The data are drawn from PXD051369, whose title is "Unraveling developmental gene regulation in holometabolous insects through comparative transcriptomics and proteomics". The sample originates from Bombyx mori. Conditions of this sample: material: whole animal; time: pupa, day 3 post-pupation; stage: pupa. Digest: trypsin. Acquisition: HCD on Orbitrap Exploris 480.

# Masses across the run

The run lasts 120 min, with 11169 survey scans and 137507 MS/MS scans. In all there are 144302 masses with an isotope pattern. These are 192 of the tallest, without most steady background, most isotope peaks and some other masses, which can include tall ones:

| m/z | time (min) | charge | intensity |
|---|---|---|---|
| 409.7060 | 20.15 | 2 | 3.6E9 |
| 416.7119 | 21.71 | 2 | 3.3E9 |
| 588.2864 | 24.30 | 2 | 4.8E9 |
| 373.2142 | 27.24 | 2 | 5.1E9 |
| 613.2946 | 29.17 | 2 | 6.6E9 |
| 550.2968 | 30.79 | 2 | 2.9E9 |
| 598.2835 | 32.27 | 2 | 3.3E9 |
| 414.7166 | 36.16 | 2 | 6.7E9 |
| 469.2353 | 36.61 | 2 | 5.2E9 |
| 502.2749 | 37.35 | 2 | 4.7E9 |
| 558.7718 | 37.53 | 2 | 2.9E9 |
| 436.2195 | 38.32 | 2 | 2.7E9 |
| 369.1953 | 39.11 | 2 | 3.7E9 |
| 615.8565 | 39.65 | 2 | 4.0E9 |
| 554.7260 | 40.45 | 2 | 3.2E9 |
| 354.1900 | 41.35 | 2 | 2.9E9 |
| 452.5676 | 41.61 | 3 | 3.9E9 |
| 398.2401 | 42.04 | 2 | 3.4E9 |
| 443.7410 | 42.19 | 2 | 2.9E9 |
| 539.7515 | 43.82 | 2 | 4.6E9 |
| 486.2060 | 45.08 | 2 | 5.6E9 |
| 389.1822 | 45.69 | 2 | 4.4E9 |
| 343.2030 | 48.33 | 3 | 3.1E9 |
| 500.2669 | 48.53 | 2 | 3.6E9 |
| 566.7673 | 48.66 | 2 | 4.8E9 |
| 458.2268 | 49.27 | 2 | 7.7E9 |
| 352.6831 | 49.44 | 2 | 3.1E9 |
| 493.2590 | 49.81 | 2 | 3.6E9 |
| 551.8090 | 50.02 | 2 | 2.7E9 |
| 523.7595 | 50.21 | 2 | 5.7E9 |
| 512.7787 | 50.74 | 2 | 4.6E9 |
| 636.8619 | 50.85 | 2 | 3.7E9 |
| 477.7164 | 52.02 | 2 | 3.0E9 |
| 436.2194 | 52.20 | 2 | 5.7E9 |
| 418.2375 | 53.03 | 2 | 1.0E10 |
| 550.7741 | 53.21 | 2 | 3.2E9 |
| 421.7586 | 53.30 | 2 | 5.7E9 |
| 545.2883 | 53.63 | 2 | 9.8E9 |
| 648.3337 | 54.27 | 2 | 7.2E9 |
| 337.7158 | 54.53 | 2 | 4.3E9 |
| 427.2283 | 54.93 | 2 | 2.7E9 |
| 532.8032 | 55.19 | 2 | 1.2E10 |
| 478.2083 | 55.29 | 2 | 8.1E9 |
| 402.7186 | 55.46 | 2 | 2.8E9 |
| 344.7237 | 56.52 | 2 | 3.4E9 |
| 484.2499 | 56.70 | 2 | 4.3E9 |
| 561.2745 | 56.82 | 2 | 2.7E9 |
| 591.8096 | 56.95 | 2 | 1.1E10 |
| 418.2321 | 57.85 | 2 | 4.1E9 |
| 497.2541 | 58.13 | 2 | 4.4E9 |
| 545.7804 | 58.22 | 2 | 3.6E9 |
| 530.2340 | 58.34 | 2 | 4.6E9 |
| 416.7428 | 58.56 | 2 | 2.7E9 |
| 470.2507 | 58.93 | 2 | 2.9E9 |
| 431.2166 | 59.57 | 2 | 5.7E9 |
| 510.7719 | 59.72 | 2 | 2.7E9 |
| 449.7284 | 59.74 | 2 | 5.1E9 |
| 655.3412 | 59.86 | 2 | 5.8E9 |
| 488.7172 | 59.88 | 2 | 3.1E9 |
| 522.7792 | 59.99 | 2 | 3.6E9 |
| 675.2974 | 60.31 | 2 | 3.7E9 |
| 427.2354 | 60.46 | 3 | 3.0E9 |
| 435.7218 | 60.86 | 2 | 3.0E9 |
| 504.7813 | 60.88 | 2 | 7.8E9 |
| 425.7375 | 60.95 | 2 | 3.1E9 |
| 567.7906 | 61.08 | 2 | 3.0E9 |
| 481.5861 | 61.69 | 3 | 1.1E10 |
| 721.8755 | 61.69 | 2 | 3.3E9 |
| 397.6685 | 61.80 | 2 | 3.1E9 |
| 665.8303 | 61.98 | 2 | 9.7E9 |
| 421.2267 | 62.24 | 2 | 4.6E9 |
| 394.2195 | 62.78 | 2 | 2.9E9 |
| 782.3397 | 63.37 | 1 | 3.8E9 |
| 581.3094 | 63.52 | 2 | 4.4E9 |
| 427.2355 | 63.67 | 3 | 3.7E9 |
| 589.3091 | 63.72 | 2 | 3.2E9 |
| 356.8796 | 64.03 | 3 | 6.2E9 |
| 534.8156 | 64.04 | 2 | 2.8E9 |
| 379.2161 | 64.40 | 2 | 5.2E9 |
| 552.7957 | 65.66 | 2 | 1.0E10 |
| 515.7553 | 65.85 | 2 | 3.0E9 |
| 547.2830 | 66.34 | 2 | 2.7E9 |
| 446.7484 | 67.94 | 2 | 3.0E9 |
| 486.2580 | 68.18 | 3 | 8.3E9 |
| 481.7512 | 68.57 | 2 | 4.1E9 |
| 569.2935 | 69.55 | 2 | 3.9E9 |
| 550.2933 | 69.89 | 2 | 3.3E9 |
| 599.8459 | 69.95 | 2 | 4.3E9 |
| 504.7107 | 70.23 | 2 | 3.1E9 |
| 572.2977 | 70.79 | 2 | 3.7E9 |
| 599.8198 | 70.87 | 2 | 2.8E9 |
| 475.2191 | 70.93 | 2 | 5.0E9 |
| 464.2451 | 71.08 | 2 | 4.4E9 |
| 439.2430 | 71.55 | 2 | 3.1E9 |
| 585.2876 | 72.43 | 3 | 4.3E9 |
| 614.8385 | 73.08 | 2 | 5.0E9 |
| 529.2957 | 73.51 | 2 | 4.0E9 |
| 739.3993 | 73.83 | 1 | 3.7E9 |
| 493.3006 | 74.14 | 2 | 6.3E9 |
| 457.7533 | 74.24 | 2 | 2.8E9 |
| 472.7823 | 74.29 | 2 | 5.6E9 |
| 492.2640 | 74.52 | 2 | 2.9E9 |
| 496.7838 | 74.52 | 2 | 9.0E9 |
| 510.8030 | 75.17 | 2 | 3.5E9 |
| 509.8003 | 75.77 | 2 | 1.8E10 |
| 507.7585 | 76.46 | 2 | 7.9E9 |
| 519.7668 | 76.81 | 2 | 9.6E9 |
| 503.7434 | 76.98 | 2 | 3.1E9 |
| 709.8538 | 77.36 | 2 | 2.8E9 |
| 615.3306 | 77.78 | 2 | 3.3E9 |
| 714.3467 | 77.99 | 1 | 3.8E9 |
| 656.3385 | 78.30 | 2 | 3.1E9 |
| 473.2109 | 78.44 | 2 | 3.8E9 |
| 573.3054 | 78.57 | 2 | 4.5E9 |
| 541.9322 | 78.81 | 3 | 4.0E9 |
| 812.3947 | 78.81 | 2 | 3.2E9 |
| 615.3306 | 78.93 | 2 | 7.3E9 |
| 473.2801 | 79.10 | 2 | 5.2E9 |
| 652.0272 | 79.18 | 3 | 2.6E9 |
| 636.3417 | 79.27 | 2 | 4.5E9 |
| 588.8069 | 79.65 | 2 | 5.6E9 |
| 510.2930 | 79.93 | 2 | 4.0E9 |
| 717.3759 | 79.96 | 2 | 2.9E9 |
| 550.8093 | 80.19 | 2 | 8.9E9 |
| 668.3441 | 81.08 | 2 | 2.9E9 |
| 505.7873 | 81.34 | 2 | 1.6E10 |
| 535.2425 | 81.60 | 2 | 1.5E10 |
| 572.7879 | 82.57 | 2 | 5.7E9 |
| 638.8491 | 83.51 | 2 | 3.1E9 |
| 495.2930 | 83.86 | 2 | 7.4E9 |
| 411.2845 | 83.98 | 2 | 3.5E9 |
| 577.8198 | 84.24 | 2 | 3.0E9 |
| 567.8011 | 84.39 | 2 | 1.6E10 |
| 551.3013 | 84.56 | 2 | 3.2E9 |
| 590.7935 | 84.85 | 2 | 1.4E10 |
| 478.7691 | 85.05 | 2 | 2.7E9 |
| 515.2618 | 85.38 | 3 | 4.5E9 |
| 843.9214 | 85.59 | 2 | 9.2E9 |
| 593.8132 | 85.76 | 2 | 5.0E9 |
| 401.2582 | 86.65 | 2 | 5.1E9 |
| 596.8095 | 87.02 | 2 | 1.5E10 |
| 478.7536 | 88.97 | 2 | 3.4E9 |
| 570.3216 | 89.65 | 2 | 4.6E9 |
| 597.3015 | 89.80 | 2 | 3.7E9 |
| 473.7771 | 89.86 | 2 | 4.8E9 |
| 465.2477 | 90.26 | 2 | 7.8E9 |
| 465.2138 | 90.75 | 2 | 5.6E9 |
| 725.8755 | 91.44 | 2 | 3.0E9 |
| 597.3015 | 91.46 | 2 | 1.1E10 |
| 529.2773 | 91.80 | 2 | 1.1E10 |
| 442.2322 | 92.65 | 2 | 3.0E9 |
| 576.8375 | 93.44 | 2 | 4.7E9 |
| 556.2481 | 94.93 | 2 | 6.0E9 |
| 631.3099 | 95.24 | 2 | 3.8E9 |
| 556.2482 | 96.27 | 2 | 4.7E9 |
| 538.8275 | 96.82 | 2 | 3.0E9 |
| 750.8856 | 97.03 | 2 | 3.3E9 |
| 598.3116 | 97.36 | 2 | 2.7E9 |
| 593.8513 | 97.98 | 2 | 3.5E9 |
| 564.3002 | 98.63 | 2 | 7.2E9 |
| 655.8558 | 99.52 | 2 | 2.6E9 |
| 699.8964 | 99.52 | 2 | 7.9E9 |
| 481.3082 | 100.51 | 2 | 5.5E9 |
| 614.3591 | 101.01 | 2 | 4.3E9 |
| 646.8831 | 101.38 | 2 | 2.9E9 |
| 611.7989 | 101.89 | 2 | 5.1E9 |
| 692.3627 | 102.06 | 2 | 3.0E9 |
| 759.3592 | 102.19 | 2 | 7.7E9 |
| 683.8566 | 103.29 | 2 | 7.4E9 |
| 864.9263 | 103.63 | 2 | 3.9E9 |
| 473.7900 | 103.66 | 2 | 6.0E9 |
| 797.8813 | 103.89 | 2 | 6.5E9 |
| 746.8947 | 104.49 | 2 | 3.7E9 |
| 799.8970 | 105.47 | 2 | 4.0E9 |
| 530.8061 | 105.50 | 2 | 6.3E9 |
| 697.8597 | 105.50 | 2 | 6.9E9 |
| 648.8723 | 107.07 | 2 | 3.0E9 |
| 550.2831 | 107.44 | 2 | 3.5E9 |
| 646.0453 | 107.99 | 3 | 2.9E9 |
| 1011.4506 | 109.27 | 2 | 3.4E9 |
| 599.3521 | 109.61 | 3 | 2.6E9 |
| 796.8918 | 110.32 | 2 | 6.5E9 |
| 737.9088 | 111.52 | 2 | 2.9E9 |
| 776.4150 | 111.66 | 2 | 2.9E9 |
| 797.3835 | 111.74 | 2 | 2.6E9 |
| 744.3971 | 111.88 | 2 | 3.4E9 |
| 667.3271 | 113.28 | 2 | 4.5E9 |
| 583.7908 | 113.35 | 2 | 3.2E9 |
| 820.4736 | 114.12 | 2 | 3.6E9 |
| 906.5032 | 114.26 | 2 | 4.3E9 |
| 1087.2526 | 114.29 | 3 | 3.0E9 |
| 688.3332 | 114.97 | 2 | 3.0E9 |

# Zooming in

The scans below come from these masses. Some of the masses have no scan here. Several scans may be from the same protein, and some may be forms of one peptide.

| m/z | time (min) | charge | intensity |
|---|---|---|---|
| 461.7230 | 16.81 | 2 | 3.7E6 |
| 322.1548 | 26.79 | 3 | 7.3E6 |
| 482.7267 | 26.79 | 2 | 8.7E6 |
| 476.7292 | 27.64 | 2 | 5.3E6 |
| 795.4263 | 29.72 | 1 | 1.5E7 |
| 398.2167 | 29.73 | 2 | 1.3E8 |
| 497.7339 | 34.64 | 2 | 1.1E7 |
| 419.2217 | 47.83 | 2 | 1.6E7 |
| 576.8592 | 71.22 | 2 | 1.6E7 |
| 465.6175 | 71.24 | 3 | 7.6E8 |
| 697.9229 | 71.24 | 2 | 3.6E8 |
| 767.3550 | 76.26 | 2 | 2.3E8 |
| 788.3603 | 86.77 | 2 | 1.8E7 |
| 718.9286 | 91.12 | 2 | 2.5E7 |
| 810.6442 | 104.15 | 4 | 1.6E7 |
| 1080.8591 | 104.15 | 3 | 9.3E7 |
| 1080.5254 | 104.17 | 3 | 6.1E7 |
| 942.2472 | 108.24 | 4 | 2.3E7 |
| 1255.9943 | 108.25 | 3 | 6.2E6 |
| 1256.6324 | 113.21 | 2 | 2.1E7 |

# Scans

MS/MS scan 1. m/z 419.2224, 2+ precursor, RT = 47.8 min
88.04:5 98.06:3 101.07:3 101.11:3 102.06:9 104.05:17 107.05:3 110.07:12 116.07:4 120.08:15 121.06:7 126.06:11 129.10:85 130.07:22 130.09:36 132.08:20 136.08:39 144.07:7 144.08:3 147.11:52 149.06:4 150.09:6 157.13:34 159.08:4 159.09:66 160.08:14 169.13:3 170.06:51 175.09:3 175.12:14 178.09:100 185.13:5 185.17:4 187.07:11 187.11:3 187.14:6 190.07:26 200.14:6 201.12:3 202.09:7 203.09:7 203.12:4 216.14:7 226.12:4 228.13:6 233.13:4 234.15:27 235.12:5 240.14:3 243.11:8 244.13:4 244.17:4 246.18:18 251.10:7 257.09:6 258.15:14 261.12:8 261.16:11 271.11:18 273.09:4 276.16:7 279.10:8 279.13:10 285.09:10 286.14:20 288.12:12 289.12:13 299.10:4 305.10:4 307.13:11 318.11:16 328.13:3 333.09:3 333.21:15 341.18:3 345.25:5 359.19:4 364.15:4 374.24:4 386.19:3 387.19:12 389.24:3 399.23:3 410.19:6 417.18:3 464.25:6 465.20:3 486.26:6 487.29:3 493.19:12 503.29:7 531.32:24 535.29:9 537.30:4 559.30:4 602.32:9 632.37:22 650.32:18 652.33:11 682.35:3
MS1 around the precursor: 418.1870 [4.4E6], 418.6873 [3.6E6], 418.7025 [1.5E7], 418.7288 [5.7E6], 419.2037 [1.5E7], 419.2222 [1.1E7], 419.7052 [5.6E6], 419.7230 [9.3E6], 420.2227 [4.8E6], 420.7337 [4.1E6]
Best hit: (+42.01)-YTGEVVK, probable, 90%
From: Hemolin (A0A8R2R804)
Identified fragments:
y1	147.11
y2	246.18
y3	345.25
y5	531.32
y6	632.37
b2	307.13
b3	364.15
b4	493.19
y1-H2O	129.10
y1-NH3	130.09
b2-H2O	289.12
a1	178.09
a2	279.13
a4	465.20
GEV internal	286.14
TGE internal	288.12
TGEV internal	387.19
imm(K)	101.11
imm(E)	102.06
imm(Y)	136.08

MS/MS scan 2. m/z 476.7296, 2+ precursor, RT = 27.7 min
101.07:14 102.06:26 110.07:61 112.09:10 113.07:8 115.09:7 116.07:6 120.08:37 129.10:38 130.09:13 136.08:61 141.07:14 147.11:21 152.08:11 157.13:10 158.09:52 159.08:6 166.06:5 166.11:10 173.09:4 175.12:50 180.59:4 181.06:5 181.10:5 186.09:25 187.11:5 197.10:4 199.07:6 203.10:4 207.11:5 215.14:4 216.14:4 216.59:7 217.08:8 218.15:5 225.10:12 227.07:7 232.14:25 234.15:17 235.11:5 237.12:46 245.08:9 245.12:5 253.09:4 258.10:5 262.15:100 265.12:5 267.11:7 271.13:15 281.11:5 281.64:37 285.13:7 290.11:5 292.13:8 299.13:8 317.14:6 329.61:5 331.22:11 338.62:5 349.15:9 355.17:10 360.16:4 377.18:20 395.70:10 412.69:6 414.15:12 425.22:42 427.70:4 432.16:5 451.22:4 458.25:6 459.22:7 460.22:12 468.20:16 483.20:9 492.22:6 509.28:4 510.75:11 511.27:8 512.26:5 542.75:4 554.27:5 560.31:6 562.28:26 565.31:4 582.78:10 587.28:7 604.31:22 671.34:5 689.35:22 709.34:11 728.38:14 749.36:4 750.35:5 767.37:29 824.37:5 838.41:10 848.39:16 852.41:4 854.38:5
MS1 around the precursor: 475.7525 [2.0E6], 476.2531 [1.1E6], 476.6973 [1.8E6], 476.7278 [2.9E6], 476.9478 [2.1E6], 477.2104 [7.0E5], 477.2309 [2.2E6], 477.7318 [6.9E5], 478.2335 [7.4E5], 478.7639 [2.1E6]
Best hit: NAYQVDSR, confident, 99%
From: Hemolin (A0A8R2R804)
Identified fragments:
y1	175.12
y2	262.15
y3	377.18
y5	604.31
y6	767.37
y7	838.41
b2	186.09
b3	349.15
y2-NH3	245.12
y4-NH3	459.22
y5-NH3	587.28
y6-H2O	749.36
y6-NH3	750.35
a2	158.09
imm(Q)	101.07
imm(R-NH3)	112.09
imm(Y)	136.08

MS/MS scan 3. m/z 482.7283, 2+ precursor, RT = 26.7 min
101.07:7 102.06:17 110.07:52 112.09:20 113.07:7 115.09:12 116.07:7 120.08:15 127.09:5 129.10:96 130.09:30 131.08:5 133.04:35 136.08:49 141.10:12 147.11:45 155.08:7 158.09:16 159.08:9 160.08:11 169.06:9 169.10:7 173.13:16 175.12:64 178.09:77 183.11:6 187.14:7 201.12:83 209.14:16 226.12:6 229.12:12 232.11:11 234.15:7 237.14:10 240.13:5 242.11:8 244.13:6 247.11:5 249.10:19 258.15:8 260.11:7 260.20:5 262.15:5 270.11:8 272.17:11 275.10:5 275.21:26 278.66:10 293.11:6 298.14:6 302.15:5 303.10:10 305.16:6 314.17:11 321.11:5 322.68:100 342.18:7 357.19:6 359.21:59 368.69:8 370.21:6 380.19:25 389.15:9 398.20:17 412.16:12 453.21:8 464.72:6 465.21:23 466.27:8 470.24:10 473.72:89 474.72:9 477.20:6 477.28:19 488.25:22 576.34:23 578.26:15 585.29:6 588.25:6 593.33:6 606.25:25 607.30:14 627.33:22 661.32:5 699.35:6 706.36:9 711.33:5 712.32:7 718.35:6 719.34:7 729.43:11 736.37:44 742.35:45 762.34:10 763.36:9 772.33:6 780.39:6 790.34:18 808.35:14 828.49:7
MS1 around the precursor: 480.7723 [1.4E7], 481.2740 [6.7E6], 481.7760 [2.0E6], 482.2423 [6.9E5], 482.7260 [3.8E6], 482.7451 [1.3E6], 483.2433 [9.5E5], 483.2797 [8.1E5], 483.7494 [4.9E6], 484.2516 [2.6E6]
Best hit: (+42.01)-YDREPSR, probable, 85%
From: Hemolin (A0A8R2R804)
Identified fragments:
y1	175.12
y2	262.15
y3	359.21
y4	488.25
y5++	322.68
y6++	380.19
b2	321.11
b4	606.25
b6	790.34
y1-NH3	158.09
y3-NH3	342.18
y4-H2O	470.24
y5-NH3	627.33
y6-NH3	742.35
b2-H2O	303.10
b4-H2O	588.25
b6-H2O	772.33
a1	178.09
a2	293.11
a4	578.26
precursor-H2O++	473.72
imm(E)	102.06
imm(R-NH3)	112.09
imm(Y)	136.08

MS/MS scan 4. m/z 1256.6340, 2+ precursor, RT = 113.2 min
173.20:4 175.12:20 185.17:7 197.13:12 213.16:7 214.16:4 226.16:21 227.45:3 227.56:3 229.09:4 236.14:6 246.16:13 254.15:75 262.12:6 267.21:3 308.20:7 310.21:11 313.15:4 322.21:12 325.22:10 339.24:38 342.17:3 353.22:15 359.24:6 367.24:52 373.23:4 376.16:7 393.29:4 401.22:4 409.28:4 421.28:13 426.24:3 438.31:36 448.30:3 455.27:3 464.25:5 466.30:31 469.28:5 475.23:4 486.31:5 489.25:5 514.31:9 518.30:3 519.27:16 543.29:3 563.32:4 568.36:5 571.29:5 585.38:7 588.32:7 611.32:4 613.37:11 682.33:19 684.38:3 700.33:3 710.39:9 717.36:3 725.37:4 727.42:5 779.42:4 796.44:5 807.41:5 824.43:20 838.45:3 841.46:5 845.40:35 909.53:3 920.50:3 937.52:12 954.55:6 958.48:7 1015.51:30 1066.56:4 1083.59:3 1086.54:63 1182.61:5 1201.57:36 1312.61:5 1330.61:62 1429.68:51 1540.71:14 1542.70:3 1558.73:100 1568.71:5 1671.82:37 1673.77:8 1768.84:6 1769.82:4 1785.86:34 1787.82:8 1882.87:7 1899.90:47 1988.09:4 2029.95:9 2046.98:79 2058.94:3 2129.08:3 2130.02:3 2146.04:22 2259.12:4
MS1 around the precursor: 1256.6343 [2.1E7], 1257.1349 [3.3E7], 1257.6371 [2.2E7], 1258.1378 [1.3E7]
Best hit: GPVLVFNNIEVEDAGIYYC(+57.02)IAR, confident, 99%
From: Hemolin (A0A8R2R804)
Identified fragments:
y1	175.12
y2	246.16
y3	359.24
y4	519.27
y5	682.33
y6	845.40
y7	958.48
y8	1015.51
y9	1086.54
y10	1201.57
y11	1330.61
y12	1429.68
y13	1558.73
y14	1671.82
y15	1785.86
y16	1899.90
y17	2046.98
y18	2146.04
y19	2259.12
b3	254.15
b4	367.24
b5	466.30
b6	613.37
b7	727.42
b8	841.46
b9	954.55
b10	1083.59
y11-H2O	1312.61
y13-H2O	1540.71
y15-NH3	1768.84
y16-NH3	1882.87
y17-NH3	2029.95
b3-H2O	236.14
b5-H2O	448.30
b7-NH3	710.39
b8-NH3	824.43
b9-NH3	937.52
b10-NH3	1066.56
a3	226.16
a4	339.24
a5	438.31
VL-CO internal	185.17
PV internal	197.13
VL internal	213.16
NN internal	229.09
FN internal	262.12
PVL internal	310.21
FNN internal	376.16
PVLV internal	409.28
VFNN internal	475.23
FNNI internal	489.25

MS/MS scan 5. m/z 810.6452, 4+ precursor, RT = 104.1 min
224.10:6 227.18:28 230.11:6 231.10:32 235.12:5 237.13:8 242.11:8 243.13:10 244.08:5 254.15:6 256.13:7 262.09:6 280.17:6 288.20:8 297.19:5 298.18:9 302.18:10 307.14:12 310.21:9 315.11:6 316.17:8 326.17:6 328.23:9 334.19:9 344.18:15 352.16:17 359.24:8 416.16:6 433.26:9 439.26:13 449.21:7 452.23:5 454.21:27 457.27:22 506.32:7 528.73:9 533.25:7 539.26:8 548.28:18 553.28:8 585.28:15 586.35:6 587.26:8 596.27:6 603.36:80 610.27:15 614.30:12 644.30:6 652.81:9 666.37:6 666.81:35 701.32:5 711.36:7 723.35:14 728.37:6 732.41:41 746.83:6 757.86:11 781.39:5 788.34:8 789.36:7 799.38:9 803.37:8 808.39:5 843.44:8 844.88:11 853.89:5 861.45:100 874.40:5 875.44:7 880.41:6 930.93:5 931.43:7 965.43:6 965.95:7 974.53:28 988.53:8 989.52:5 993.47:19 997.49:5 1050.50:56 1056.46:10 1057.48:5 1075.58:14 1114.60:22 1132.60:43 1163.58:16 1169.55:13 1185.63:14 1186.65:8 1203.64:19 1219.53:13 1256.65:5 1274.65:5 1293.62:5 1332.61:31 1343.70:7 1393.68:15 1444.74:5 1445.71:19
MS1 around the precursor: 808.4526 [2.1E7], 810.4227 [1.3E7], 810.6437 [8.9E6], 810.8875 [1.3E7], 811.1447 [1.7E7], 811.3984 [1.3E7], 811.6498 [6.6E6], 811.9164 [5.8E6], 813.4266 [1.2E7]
Best hit: IPSIAERDDGDYIC(+57.02)TATSAAGTIEEPFAIR, confident, 99%
From: Hemolin (A0A8R2R804)
Identified fragments:
y2	288.20
y3	359.24
y4	506.32
y5	603.36
y5++	302.18
y6	732.41
y7	861.45
y8	974.53
y9	1075.58
y10	1132.60
y11	1203.64
b3	298.18
b9	997.49
b11	1169.55
b11++	585.28
b12	1332.61
b12++	666.81
b13	1445.71
b13++	723.35
b14++	803.37
b15++	853.89
y7-H2O	843.44
y10-H2O	1114.60
y11-H2O	1185.63
y13-H2O	1343.70
y14-H2O	1444.74
b3-H2O	280.17
b15-H2O++	844.88
b16-H2O++	880.41
b17-H2O++	930.93
SAA internal	230.11
IE internal	243.13
C(+57.02)T-H2O internal	244.08
C(+57.02)T internal	262.09
PFA internal	316.17
TIE-H2O internal	326.17
TIE internal	344.18
b17-H2O++ isotope	931.43
Probably mixed in: LITEIGPDDLVFC(+57.02)K, charge 2, m/z 810.42; its peaks: b2 227.18, y2 307.14, b3 328.23, y3 454.21, b4 457.27, y6 781.39, y8 993.47, y9 1050.50, y10 1163.58, y12 1393.68

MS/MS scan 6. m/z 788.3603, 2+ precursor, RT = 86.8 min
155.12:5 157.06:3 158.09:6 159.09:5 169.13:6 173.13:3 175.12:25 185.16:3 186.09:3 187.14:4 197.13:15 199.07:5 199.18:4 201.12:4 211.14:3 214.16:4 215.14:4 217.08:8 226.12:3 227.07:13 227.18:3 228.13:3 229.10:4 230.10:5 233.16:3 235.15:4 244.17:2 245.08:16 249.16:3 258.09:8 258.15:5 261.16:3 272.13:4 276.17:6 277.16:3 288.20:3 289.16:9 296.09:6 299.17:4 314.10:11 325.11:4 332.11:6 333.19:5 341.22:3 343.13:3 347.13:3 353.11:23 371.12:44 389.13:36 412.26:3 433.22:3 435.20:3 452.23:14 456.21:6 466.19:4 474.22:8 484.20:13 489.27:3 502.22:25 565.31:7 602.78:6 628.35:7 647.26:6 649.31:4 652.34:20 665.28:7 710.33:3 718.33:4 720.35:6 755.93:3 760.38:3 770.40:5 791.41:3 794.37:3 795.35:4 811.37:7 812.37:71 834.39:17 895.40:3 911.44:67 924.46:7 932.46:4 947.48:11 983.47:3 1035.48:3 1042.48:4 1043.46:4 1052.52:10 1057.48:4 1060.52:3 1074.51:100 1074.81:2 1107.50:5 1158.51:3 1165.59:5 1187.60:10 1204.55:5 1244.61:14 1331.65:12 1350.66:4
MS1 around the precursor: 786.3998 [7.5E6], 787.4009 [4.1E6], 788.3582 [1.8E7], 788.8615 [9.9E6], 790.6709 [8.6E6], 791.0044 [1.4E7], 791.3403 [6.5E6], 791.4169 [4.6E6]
Best hit: (+42.01)-SDSGLYVC(+57.02)SLYNR, probable, 90%
From: Hemolin (A0A8R2R804)
Identified fragments:
y1	175.12
y2	289.16
y3	452.23
y4	565.31
y5	652.34
y6	812.37
y7	911.44
y8	1074.51
y9	1187.60
y10	1244.61
y11	1331.65
b2	245.08
b3	332.11
b4	389.13
b5	502.22
b6	665.28
y1-NH3	158.09
y2-NH3	272.13
y3-NH3	435.20
y6-NH3	795.35
y8-NH3	1057.48
b2-H2O	227.07
b3-H2O	314.10
b4-H2O	371.12
b5-H2O	484.20
b6-H2O	647.26
a2	217.08
a5	474.22
SL-CO internal	173.13
SL internal	201.12
LY-CO internal	249.16
SGL internal	258.15
LY internal	277.16

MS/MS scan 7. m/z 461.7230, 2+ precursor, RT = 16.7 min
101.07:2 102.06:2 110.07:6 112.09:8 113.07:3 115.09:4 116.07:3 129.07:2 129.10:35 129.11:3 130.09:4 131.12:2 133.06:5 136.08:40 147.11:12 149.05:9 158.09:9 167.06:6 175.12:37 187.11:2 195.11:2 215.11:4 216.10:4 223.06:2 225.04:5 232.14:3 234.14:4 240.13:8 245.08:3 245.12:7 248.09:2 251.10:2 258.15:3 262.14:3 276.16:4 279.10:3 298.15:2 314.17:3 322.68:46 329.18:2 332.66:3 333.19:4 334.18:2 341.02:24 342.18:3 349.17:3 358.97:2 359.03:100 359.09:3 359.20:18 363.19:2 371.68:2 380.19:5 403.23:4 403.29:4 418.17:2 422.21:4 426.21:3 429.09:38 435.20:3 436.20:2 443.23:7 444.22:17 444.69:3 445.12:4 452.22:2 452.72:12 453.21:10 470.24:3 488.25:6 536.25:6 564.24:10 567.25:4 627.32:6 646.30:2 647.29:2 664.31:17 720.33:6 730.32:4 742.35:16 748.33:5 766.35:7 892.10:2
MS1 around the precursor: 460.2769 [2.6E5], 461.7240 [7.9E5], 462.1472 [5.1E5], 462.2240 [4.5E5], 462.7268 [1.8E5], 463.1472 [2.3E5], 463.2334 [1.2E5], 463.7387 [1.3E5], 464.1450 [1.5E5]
Compared with scan 3, this peptide measures about 42.01 Da lighter. Recurring here: scan 3's y1, y3, y4, y5++ and y6++. Shifted by that mass: that scan's b2 to 279.10, b4 to 564.24, b6 to 748.33.
Best hit: YDREPSR, likely, 75%
From: Hemolin (A0A8R2R804), if the peptide is right
Identified fragments:
y1	175.12
y3	359.20
y4	488.25
y5++	322.68
y6++	380.19
b2	279.10
b3	435.20
b4	564.24
b6	748.33
y1-NH3	158.09
y2-NH3	245.12
y3-NH3	342.18
y4-H2O	470.24
y5-NH3	627.32
y5-NH3++	314.17
y6-NH3	742.35
y6-NH3++	371.68
b3-NH3	418.17
b6-H2O	730.32
a2	251.10
a4	536.25
a6	720.33
precursor-H2O++	452.72
precursor-NH3++	453.21
imm(E)	102.06
imm(R-NH3)	112.09
imm(R)	129.11
imm(Y)	136.08

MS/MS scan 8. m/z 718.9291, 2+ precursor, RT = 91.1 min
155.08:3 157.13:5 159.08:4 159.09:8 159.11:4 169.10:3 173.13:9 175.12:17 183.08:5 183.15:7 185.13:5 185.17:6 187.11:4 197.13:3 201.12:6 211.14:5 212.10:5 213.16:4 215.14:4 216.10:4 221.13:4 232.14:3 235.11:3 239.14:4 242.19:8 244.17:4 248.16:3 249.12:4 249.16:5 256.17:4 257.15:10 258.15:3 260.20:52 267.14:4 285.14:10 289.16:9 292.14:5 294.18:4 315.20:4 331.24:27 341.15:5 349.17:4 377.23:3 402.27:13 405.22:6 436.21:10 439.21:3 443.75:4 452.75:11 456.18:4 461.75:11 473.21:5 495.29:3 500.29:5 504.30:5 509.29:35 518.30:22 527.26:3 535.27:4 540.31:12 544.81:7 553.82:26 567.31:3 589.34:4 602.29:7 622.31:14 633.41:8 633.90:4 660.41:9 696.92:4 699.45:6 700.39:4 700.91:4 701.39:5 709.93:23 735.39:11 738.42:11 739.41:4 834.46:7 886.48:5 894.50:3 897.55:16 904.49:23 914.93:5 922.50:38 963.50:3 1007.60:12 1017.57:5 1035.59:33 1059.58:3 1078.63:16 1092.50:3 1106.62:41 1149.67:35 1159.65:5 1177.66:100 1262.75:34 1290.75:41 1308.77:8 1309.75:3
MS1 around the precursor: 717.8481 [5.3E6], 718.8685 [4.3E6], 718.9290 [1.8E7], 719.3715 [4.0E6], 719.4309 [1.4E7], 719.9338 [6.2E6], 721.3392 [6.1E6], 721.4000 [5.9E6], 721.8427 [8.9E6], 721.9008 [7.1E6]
Best hit: (+42.01)-ELVRPTPSLAALK, likely, 75%
From: Hemolin (A0A8R2R804), if the peptide is right
Identified fragments:
y2	260.20
y3	331.24
y4	402.27
y7	699.45
y9	897.55
y12++	633.41
b2	285.14
b4	540.31
b6	738.42
b8	922.50
b8++	461.75
b9	1035.59
b9++	518.30
b10	1106.62
b10++	553.82
b11	1177.66
b11++	589.34
b12	1290.75
y2-H2O	242.19
b2-H2O	267.14
b8-H2O	904.49
b8-H2O++	452.75
b9-H2O	1017.57
b9-H2O++	509.29
b10-H2O++	544.81
b11-H2O	1159.65
a2	257.15
a8	894.50
a9	1007.60
a10	1078.63
a11	1149.67
a12	1262.75
precursor-H2O++	709.93
LA-CO internal	157.13
SL-CO internal	173.13
LA internal	185.13
LV-CO internal	185.17
SL internal	201.12
LV internal	213.16
LAA internal	256.17
PTPSLA internal	567.31

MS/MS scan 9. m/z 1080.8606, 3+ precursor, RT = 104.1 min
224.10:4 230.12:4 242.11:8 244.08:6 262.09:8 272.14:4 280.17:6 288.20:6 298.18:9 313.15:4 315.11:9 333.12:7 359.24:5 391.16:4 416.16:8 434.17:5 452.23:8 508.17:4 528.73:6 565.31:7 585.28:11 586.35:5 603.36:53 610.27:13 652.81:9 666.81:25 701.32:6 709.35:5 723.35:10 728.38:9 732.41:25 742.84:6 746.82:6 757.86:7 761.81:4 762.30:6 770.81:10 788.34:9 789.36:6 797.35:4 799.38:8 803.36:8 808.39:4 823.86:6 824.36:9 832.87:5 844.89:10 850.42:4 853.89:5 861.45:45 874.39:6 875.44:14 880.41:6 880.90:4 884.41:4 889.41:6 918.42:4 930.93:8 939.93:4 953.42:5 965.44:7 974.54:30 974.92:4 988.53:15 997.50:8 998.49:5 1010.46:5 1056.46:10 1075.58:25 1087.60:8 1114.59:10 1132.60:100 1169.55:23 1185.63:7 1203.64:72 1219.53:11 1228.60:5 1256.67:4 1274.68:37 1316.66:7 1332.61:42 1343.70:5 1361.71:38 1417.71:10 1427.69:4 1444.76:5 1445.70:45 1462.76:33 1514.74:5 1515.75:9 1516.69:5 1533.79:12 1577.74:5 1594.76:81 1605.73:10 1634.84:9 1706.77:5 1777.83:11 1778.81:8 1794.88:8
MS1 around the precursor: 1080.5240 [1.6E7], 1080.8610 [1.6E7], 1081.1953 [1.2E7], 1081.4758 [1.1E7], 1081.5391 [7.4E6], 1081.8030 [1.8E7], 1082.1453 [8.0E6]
Best hit: IPSIAERDDGDYIC(+57.02)TATSAAGTIEEPFAIR with an M+1 precursor, confident, 99%
From: Hemolin (A0A8R2R804)
Identified fragments:
y2	288.20
y3	359.24
y5	603.36
y6	732.41
y7	861.45
y8	974.54
y9	1075.58
y10	1132.60
y11	1203.64
y12	1274.68
y13	1361.71
y14	1462.76
y15	1533.79
y16	1634.84
y17	1794.88
b3	298.18
b9	997.50
b11	1169.55
b11++	585.28
b12	1332.61
b12++	666.81
b13	1445.70
b13++	723.35
b14	1605.73
b14++	803.36
b15	1706.77
b15++	853.89
b16	1777.83
b16++	889.41
b17++	939.93
y10-H2O	1114.59
y11-H2O	1185.63
y12-H2O	1256.67
y13-H2O	1343.70
y14-H2O	1444.76
b3-H2O	280.17
b13-H2O	1427.69
b15-H2O++	844.89
b16-H2O++	880.41
b16-NH3++	880.90
b17-H2O++	930.93
b19-NH3++	1010.46
a13	1417.71
a14	1577.74
SAA internal	230.12
C(+57.02)T-H2O internal	244.08
C(+57.02)T internal	262.09
RD internal	272.14
C(+57.02)TA-H2O internal	315.11
C(+57.02)TA internal	333.12
C(+57.02)TAT internal	434.17

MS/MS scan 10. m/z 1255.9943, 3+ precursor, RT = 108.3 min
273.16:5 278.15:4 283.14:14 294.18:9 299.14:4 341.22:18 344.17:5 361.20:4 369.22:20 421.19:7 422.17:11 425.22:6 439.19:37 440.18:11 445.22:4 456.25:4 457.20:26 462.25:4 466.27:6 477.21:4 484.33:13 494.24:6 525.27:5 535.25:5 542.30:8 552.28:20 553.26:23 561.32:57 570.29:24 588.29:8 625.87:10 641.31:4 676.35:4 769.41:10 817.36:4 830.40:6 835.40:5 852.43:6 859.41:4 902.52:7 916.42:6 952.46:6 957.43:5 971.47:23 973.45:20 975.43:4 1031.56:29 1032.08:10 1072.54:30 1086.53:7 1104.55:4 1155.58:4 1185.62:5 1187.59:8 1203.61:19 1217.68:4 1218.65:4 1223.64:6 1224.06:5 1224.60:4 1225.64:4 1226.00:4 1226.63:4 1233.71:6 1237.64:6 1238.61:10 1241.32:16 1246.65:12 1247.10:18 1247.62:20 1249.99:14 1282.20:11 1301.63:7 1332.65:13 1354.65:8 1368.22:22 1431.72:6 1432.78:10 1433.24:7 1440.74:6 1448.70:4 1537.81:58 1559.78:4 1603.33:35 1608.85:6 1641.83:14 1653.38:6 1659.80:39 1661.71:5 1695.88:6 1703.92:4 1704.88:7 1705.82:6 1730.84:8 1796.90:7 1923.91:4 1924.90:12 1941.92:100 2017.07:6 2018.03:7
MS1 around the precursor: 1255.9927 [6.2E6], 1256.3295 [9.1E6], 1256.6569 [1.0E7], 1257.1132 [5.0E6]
Best hit: ITLRPANQTVRPGQSLTVEC(+57.02)LVEGDEILDVTWR, probable, 90%
From: Hemolin (A0A8R2R804)
Identified fragments:
y2	361.20
y3	462.25
y4	561.32
y5	676.35
y7	902.52
y8	1031.56
y10	1203.61
y11	1332.65
y12	1431.72
y29++	1641.83
b4	484.33
b11++	625.87
b22++	1217.68
b23++	1282.20
b25++	1368.22
b29++	1603.33
y2-NH3	344.17
y3-NH3	445.22
b11-NH3	1233.71
precursor-H2O+++	1249.99
PAN internal	283.14

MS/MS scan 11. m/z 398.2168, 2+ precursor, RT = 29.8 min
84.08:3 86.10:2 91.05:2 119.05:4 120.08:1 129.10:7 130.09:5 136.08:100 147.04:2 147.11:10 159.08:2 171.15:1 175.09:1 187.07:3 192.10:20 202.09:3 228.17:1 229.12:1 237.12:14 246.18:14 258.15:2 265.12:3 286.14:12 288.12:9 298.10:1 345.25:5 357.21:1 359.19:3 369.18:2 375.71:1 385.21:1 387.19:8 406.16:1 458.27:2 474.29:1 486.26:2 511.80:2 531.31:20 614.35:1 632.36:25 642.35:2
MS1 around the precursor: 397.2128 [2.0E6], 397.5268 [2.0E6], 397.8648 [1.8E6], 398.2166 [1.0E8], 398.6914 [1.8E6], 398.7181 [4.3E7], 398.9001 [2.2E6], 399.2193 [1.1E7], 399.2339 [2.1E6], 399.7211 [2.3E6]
Against scan 1, this peptide measures about 42.01 Da lighter. Shared peaks include that scan's y1, y2, y3, y5 and y6. Shifted by that mass: scan 1's b2 to 265.12.
Best hit: YTGEVVK, confident, 99%
From: Hemolin (A0A8R2R804)
Identified fragments:
y1	147.11
y2	246.18
y3	345.25
y4	474.29
y5	531.31
y6	632.36
b2	265.12
y1-H2O	129.10
y1-NH3	130.09
y2-H2O	228.17
y6-H2O	614.35
a2	237.12
TG internal	159.08
GE internal	187.07
EV internal	229.12
GEV internal	286.14
TGE internal	288.12
GEVV internal	385.21
TGEV internal	387.19
imm(K-NH3)	84.08
imm(Y)	136.08

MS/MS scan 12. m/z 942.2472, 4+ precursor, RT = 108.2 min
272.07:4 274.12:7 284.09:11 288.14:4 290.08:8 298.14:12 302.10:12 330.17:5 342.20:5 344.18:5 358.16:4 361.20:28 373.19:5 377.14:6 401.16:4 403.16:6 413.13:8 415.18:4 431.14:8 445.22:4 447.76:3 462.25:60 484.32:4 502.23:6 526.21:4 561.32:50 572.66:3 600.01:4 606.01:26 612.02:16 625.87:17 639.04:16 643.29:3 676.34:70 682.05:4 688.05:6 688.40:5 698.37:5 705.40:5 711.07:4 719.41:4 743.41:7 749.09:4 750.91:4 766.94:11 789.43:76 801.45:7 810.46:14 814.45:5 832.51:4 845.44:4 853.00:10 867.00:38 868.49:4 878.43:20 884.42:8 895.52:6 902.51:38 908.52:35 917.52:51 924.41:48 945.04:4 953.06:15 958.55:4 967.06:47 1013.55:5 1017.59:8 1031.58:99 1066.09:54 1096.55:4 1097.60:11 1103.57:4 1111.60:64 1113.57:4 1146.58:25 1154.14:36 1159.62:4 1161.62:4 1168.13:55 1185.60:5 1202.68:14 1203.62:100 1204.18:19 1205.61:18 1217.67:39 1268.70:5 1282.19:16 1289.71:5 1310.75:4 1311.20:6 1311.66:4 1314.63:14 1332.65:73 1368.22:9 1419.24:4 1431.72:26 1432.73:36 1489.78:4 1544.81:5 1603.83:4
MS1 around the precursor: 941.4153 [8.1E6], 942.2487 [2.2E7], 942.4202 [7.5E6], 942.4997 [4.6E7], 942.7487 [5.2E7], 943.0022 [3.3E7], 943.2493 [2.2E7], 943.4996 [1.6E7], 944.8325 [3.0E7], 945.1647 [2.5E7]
Same neutral mass as scan 10, at another charge and at about the same time. Recurring here: that scan's y2, y3, y4, y5, y7, y10, y11 and y12.
Best hit: ITLRPANQTVRPGQSLTVEC(+57.02)LVEGDEILDVTWR, confident, 99%
From: Hemolin (A0A8R2R804)
Identified fragments:
y2	361.20
y3	462.25
y4	561.32
y5	676.34
y6	789.43
y7	902.51
y9	1146.58
y10	1203.62
y11	1332.65
y12	1431.72
y13	1544.81
b4	484.32
b8++	447.76
b11++	625.87
b14++	766.94
b15++	810.46
b16++	867.00
b17++	917.52
b17+++	612.02
b18++	967.06
b19++	1031.58
b19+++	688.05
b20++	1111.60
b21++	1168.13
b22++	1217.67
b23++	1282.19
b25++	1368.22
b26++	1432.73
y2-NH3	344.18
y3-NH3	445.22
y8-H2O	1013.55
y10-H2O	1185.60
y11-H2O	1314.63
b15-H2O++	801.45
b17-H2O++	908.52
b18-NH3++	958.55
b21-NH3++	1159.62
EC(+57.02)-H2O internal	272.07
C(+57.02)L internal	274.12
EGD-H2O internal	284.09
TW internal	288.14
EC(+57.02) internal	290.08
EGD internal	302.10
TVE internal	330.17
LVE internal	342.20
DEI internal	358.16
C(+57.02)LV internal	373.19
GDEI internal	415.18
EGDE internal	431.14
DVTW internal	502.23

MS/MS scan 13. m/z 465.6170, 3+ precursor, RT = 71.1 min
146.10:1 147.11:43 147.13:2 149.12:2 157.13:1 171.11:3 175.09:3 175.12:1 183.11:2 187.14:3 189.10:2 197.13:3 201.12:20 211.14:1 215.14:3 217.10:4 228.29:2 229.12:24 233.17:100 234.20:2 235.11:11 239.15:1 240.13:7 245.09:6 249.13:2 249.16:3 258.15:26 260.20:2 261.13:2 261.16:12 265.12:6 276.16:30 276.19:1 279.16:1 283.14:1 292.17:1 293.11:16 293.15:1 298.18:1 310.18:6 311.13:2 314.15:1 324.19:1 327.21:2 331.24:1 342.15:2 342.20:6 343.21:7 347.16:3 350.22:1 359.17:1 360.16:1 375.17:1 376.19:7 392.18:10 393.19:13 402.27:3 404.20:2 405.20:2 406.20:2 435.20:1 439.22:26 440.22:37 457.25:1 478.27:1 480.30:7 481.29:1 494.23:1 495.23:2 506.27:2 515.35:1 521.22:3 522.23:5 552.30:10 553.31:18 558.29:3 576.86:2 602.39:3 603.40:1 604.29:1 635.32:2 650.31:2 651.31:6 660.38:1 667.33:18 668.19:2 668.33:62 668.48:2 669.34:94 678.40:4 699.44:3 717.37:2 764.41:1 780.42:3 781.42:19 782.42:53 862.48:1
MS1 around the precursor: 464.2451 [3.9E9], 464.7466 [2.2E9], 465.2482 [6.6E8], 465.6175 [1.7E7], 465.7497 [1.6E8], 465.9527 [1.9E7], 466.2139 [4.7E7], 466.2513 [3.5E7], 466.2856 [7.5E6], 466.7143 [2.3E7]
Best hit: ELVRPTPSLAALK, probable, 90%
From: Hemolin (A0A8R2R804)
Identified fragments:
y1	147.11
y2	260.20
y3	331.24
y4	402.27
y5	515.35
y6	602.39
y7	699.44
y7++	350.22
y11++	576.86
b3	342.20
b3-H2O	324.19
b4-H2O	480.30
b6-H2O	678.40
b8-H2O	862.48
a2	215.14
Probably mixed in: FLDIYEK, charge 2, m/z 464.25; its peaks: b2 261.16, y2 276.16, b3 376.19, y3 439.22, y4 552.30, y5 667.33, y6 780.42

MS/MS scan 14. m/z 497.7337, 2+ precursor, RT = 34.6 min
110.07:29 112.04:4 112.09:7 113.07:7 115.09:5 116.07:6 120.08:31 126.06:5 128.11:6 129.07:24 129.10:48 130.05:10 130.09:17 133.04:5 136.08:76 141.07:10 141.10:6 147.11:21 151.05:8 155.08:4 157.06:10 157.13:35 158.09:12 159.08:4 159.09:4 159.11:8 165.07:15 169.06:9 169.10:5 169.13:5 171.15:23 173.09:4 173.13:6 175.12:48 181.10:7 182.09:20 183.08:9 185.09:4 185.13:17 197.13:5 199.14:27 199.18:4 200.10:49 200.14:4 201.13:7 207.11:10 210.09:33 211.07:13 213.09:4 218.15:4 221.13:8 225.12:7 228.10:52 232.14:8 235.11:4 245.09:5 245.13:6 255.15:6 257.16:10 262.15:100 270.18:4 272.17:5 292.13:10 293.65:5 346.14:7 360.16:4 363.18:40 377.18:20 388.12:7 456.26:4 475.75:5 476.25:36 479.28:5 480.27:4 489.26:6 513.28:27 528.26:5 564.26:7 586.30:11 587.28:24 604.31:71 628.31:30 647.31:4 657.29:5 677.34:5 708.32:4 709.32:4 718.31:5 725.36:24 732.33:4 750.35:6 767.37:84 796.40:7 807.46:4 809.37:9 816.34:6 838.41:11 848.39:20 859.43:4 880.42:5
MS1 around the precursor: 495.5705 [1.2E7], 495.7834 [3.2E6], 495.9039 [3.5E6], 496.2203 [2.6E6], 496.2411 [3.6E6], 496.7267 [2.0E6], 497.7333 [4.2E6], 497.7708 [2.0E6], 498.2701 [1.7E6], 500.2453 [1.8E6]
Relative to scan 2, the neutral mass is about 42.01 Da heavier. Shared peaks include that scan's y1, y2, y3, y5, y6 and y7. Moved by the same mass: that scan's b2 to 228.10.
Best hit: (+42.01)-NAYQVDSR, probable, 85%
From: Hemolin (A0A8R2R804)
Identified fragments:
y1	175.12
y2	262.15
y3	377.18
y4	476.25
y5	604.31
y6	767.37
y7	838.41
b1	157.06
b2	228.10
y1-NH3	158.09
y2-NH3	245.13
y3-NH3	360.16
y5-H2O	586.30
y5-NH3	587.28
y5-H2O++	293.65
y6-NH3	750.35
b2-H2O	210.09
b2-NH3	211.07
a1	129.07
a2	200.10
AY-CO internal	207.11
AY internal	235.11
YQ internal	292.13
imm(R-NH3)	112.09
imm(Y)	136.08

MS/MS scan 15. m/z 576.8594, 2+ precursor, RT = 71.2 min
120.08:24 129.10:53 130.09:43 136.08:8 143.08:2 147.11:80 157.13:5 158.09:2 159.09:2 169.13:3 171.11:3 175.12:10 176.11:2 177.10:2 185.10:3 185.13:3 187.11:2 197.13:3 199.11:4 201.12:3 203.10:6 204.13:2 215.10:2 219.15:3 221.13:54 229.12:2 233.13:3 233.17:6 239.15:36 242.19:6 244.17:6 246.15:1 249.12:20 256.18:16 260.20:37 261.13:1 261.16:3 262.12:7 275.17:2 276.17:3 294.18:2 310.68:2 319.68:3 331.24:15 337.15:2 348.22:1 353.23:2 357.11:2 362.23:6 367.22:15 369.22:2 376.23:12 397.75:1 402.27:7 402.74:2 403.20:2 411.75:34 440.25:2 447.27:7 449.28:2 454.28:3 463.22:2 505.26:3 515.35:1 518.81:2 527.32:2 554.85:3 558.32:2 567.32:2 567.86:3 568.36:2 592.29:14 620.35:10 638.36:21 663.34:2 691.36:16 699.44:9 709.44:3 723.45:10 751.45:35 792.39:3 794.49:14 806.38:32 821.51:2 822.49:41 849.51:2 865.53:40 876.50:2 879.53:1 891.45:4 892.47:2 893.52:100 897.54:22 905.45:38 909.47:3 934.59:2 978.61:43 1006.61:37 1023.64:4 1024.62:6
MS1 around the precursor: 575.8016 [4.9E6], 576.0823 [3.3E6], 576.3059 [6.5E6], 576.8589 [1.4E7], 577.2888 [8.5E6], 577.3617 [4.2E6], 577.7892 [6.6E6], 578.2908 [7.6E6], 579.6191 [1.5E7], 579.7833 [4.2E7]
Compared with scan 13, the neutral mass is about 242.12 Da lighter. The two peak together, so the shorter may have broken off the longer in the ion source. The peaks in common include that scan's y1, y2, y3, y4, y5 and y7.
Best hit: VRPTPSLAALK, confident, 99%
From: Hemolin (A0A8R2R804)
Identified fragments:
y1	147.11
y2	260.20
y3	331.24
y4	402.27
y5	515.35
y7	699.44
y9	897.54
y9++	449.28
y10++	527.32
b2	256.18
b3	353.23
b4	454.28
b5++	276.17
b6	638.36
b6++	319.68
b7	751.45
b7++	376.23
b8	822.49
b8++	411.75
b9	893.52
b9++	447.27
b10	1006.61
y1-H2O	129.10
y1-NH3	130.09
y2-H2O	242.19
y9-H2O	879.53
y10-NH3++	518.81
b2-NH3	239.15
b6-H2O	620.35
b6-H2O++	310.68
b7-H2O++	367.22
b8-H2O++	402.74
b9-NH3	876.50
a7	723.45
a8	794.49
a9	865.53
a10	978.61
AA internal	143.08
LA-CO internal	157.13
PT-CO internal	171.11
LA internal	185.13
PT internal	199.11
SL internal	201.12
PSLA internal	369.22
PSLAA internal	440.25
PTPSLA internal	567.32

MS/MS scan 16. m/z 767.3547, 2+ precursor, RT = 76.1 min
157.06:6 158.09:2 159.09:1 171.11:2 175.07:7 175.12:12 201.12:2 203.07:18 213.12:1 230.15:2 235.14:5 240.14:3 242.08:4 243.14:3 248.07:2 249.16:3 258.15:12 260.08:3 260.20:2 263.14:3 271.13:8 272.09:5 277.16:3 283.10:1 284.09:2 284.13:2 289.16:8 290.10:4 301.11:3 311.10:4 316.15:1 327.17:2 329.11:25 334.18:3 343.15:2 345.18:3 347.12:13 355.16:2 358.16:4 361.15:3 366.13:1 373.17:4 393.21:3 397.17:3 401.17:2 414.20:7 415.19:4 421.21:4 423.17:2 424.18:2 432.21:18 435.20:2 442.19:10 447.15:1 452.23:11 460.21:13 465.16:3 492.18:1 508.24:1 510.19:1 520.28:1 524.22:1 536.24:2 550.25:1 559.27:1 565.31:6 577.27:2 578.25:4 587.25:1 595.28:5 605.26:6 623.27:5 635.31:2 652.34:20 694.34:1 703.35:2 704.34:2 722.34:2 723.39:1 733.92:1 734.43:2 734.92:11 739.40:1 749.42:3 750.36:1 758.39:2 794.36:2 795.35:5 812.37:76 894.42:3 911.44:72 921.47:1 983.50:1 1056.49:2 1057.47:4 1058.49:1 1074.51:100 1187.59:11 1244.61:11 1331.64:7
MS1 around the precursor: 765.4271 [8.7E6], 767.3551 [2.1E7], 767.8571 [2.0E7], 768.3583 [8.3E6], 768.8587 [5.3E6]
Against scan 6, this peptide measures about 42.01 Da lighter. Recurring here: that scan's y4, y5, y6, y7, y8, y9, y10 and y11. Moved by the same mass: that scan's b2 to 203.07, b3 to 290.10, b4 to 347.12, b5 to 460.21, b6 to 623.27.
Best hit: SDSGLYVC(+57.02)SLYNR, confident, 99%
From: Hemolin (A0A8R2R804)
Identified fragments:
y1	175.12
y2	289.16
y3	452.23
y4	565.31
y5	652.34
y6	812.37
y7	911.44
y8	1074.51
y9	1187.59
y10	1244.61
y11	1331.64
b2	203.07
b3	290.10
b4	347.12
b5	460.21
b6	623.27
b7	722.34
y1-NH3	158.09
y3-NH3	435.20
y5-NH3	635.31
y6-H2O	794.36
y6-NH3	795.35
y7-NH3	894.42
y8-H2O	1056.49
y8-NH3	1057.47
b3-H2O	272.09
b4-H2O	329.11
b5-H2O	442.19
b6-H2O	605.26
a2	175.07
a5	432.21
a6	595.28
a7	694.34
GL internal	171.11
SL internal	201.12
YV-CO internal	235.14
SGL-H2O internal	240.14
C(+57.02)S internal	248.07
LY-CO internal	249.16
SGL internal	258.15
YV internal	263.14
LY internal	277.16
GLY internal	334.18
C(+57.02)SL-H2O internal	343.15
C(+57.02)SL internal	361.15
DSGL internal	373.17
SGLY internal	421.21
YVC(+57.02) internal	423.17
C(+57.02)SLY internal	524.22

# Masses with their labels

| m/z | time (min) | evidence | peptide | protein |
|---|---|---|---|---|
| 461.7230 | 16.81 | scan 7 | YDREPSR (uncertain) | Hemolin (A0A8R2R804), if the peptide is right |
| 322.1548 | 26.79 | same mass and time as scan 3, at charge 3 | (+42.01)-YDREPSR | Hemolin (A0A8R2R804) |
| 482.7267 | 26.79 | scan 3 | (+42.01)-YDREPSR | Hemolin (A0A8R2R804) |
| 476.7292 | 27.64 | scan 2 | NAYQVDSR | Hemolin (A0A8R2R804) |
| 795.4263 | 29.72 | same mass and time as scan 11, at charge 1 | YTGEVVK | Hemolin (A0A8R2R804) |
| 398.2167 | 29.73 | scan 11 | YTGEVVK | Hemolin (A0A8R2R804) |
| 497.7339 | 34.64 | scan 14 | (+42.01)-NAYQVDSR | Hemolin (A0A8R2R804) |
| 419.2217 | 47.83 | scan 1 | (+42.01)-YTGEVVK | Hemolin (A0A8R2R804) |
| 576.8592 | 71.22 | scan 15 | VRPTPSLAALK | Hemolin (A0A8R2R804) |
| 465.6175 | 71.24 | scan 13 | ELVRPTPSLAALK | Hemolin (A0A8R2R804) |
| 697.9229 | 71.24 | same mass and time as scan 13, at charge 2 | ELVRPTPSLAALK | Hemolin (A0A8R2R804) |
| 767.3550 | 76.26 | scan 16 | SDSGLYVC(+57.02)SLYNR | Hemolin (A0A8R2R804) |
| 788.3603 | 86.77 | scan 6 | (+42.01)-SDSGLYVC(+57.02)SLYNR | Hemolin (A0A8R2R804) |
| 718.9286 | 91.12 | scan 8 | (+42.01)-ELVRPTPSLAALK (uncertain) | Hemolin (A0A8R2R804), if the peptide is right |
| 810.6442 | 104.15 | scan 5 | IPSIAERDDGDYIC(+57.02)TATSAAGTIEEPFAIR | Hemolin (A0A8R2R804) |
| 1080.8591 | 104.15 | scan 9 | IPSIAERDDGDYIC(+57.02)TATSAAGTIEEPFAIR with an M+1 precursor | Hemolin (A0A8R2R804) |
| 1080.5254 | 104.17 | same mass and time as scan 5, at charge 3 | IPSIAERDDGDYIC(+57.02)TATSAAGTIEEPFAIR | Hemolin (A0A8R2R804) |
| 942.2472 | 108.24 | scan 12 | ITLRPANQTVRPGQSLTVEC(+57.02)LVEGDEILDVTWR | Hemolin (A0A8R2R804) |
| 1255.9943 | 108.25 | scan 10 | ITLRPANQTVRPGQSLTVEC(+57.02)LVEGDEILDVTWR | Hemolin (A0A8R2R804) |
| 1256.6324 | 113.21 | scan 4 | GPVLVFNNIEVEDAGIYYC(+57.02)IAR | Hemolin (A0A8R2R804) |

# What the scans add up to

- Scans 1, 2, 3, 4, 5, 6, 9, 10, 11, 12, 13, 14, 15 and 16: 9 peptides of Hemolin (A0A8R2R804). These scans cover residues 2936-2978, 3048-3055, 3064-3083, 3097-3136 and 3142-3163 of its 4228 residues. Scans 7 and 8 may belong here too.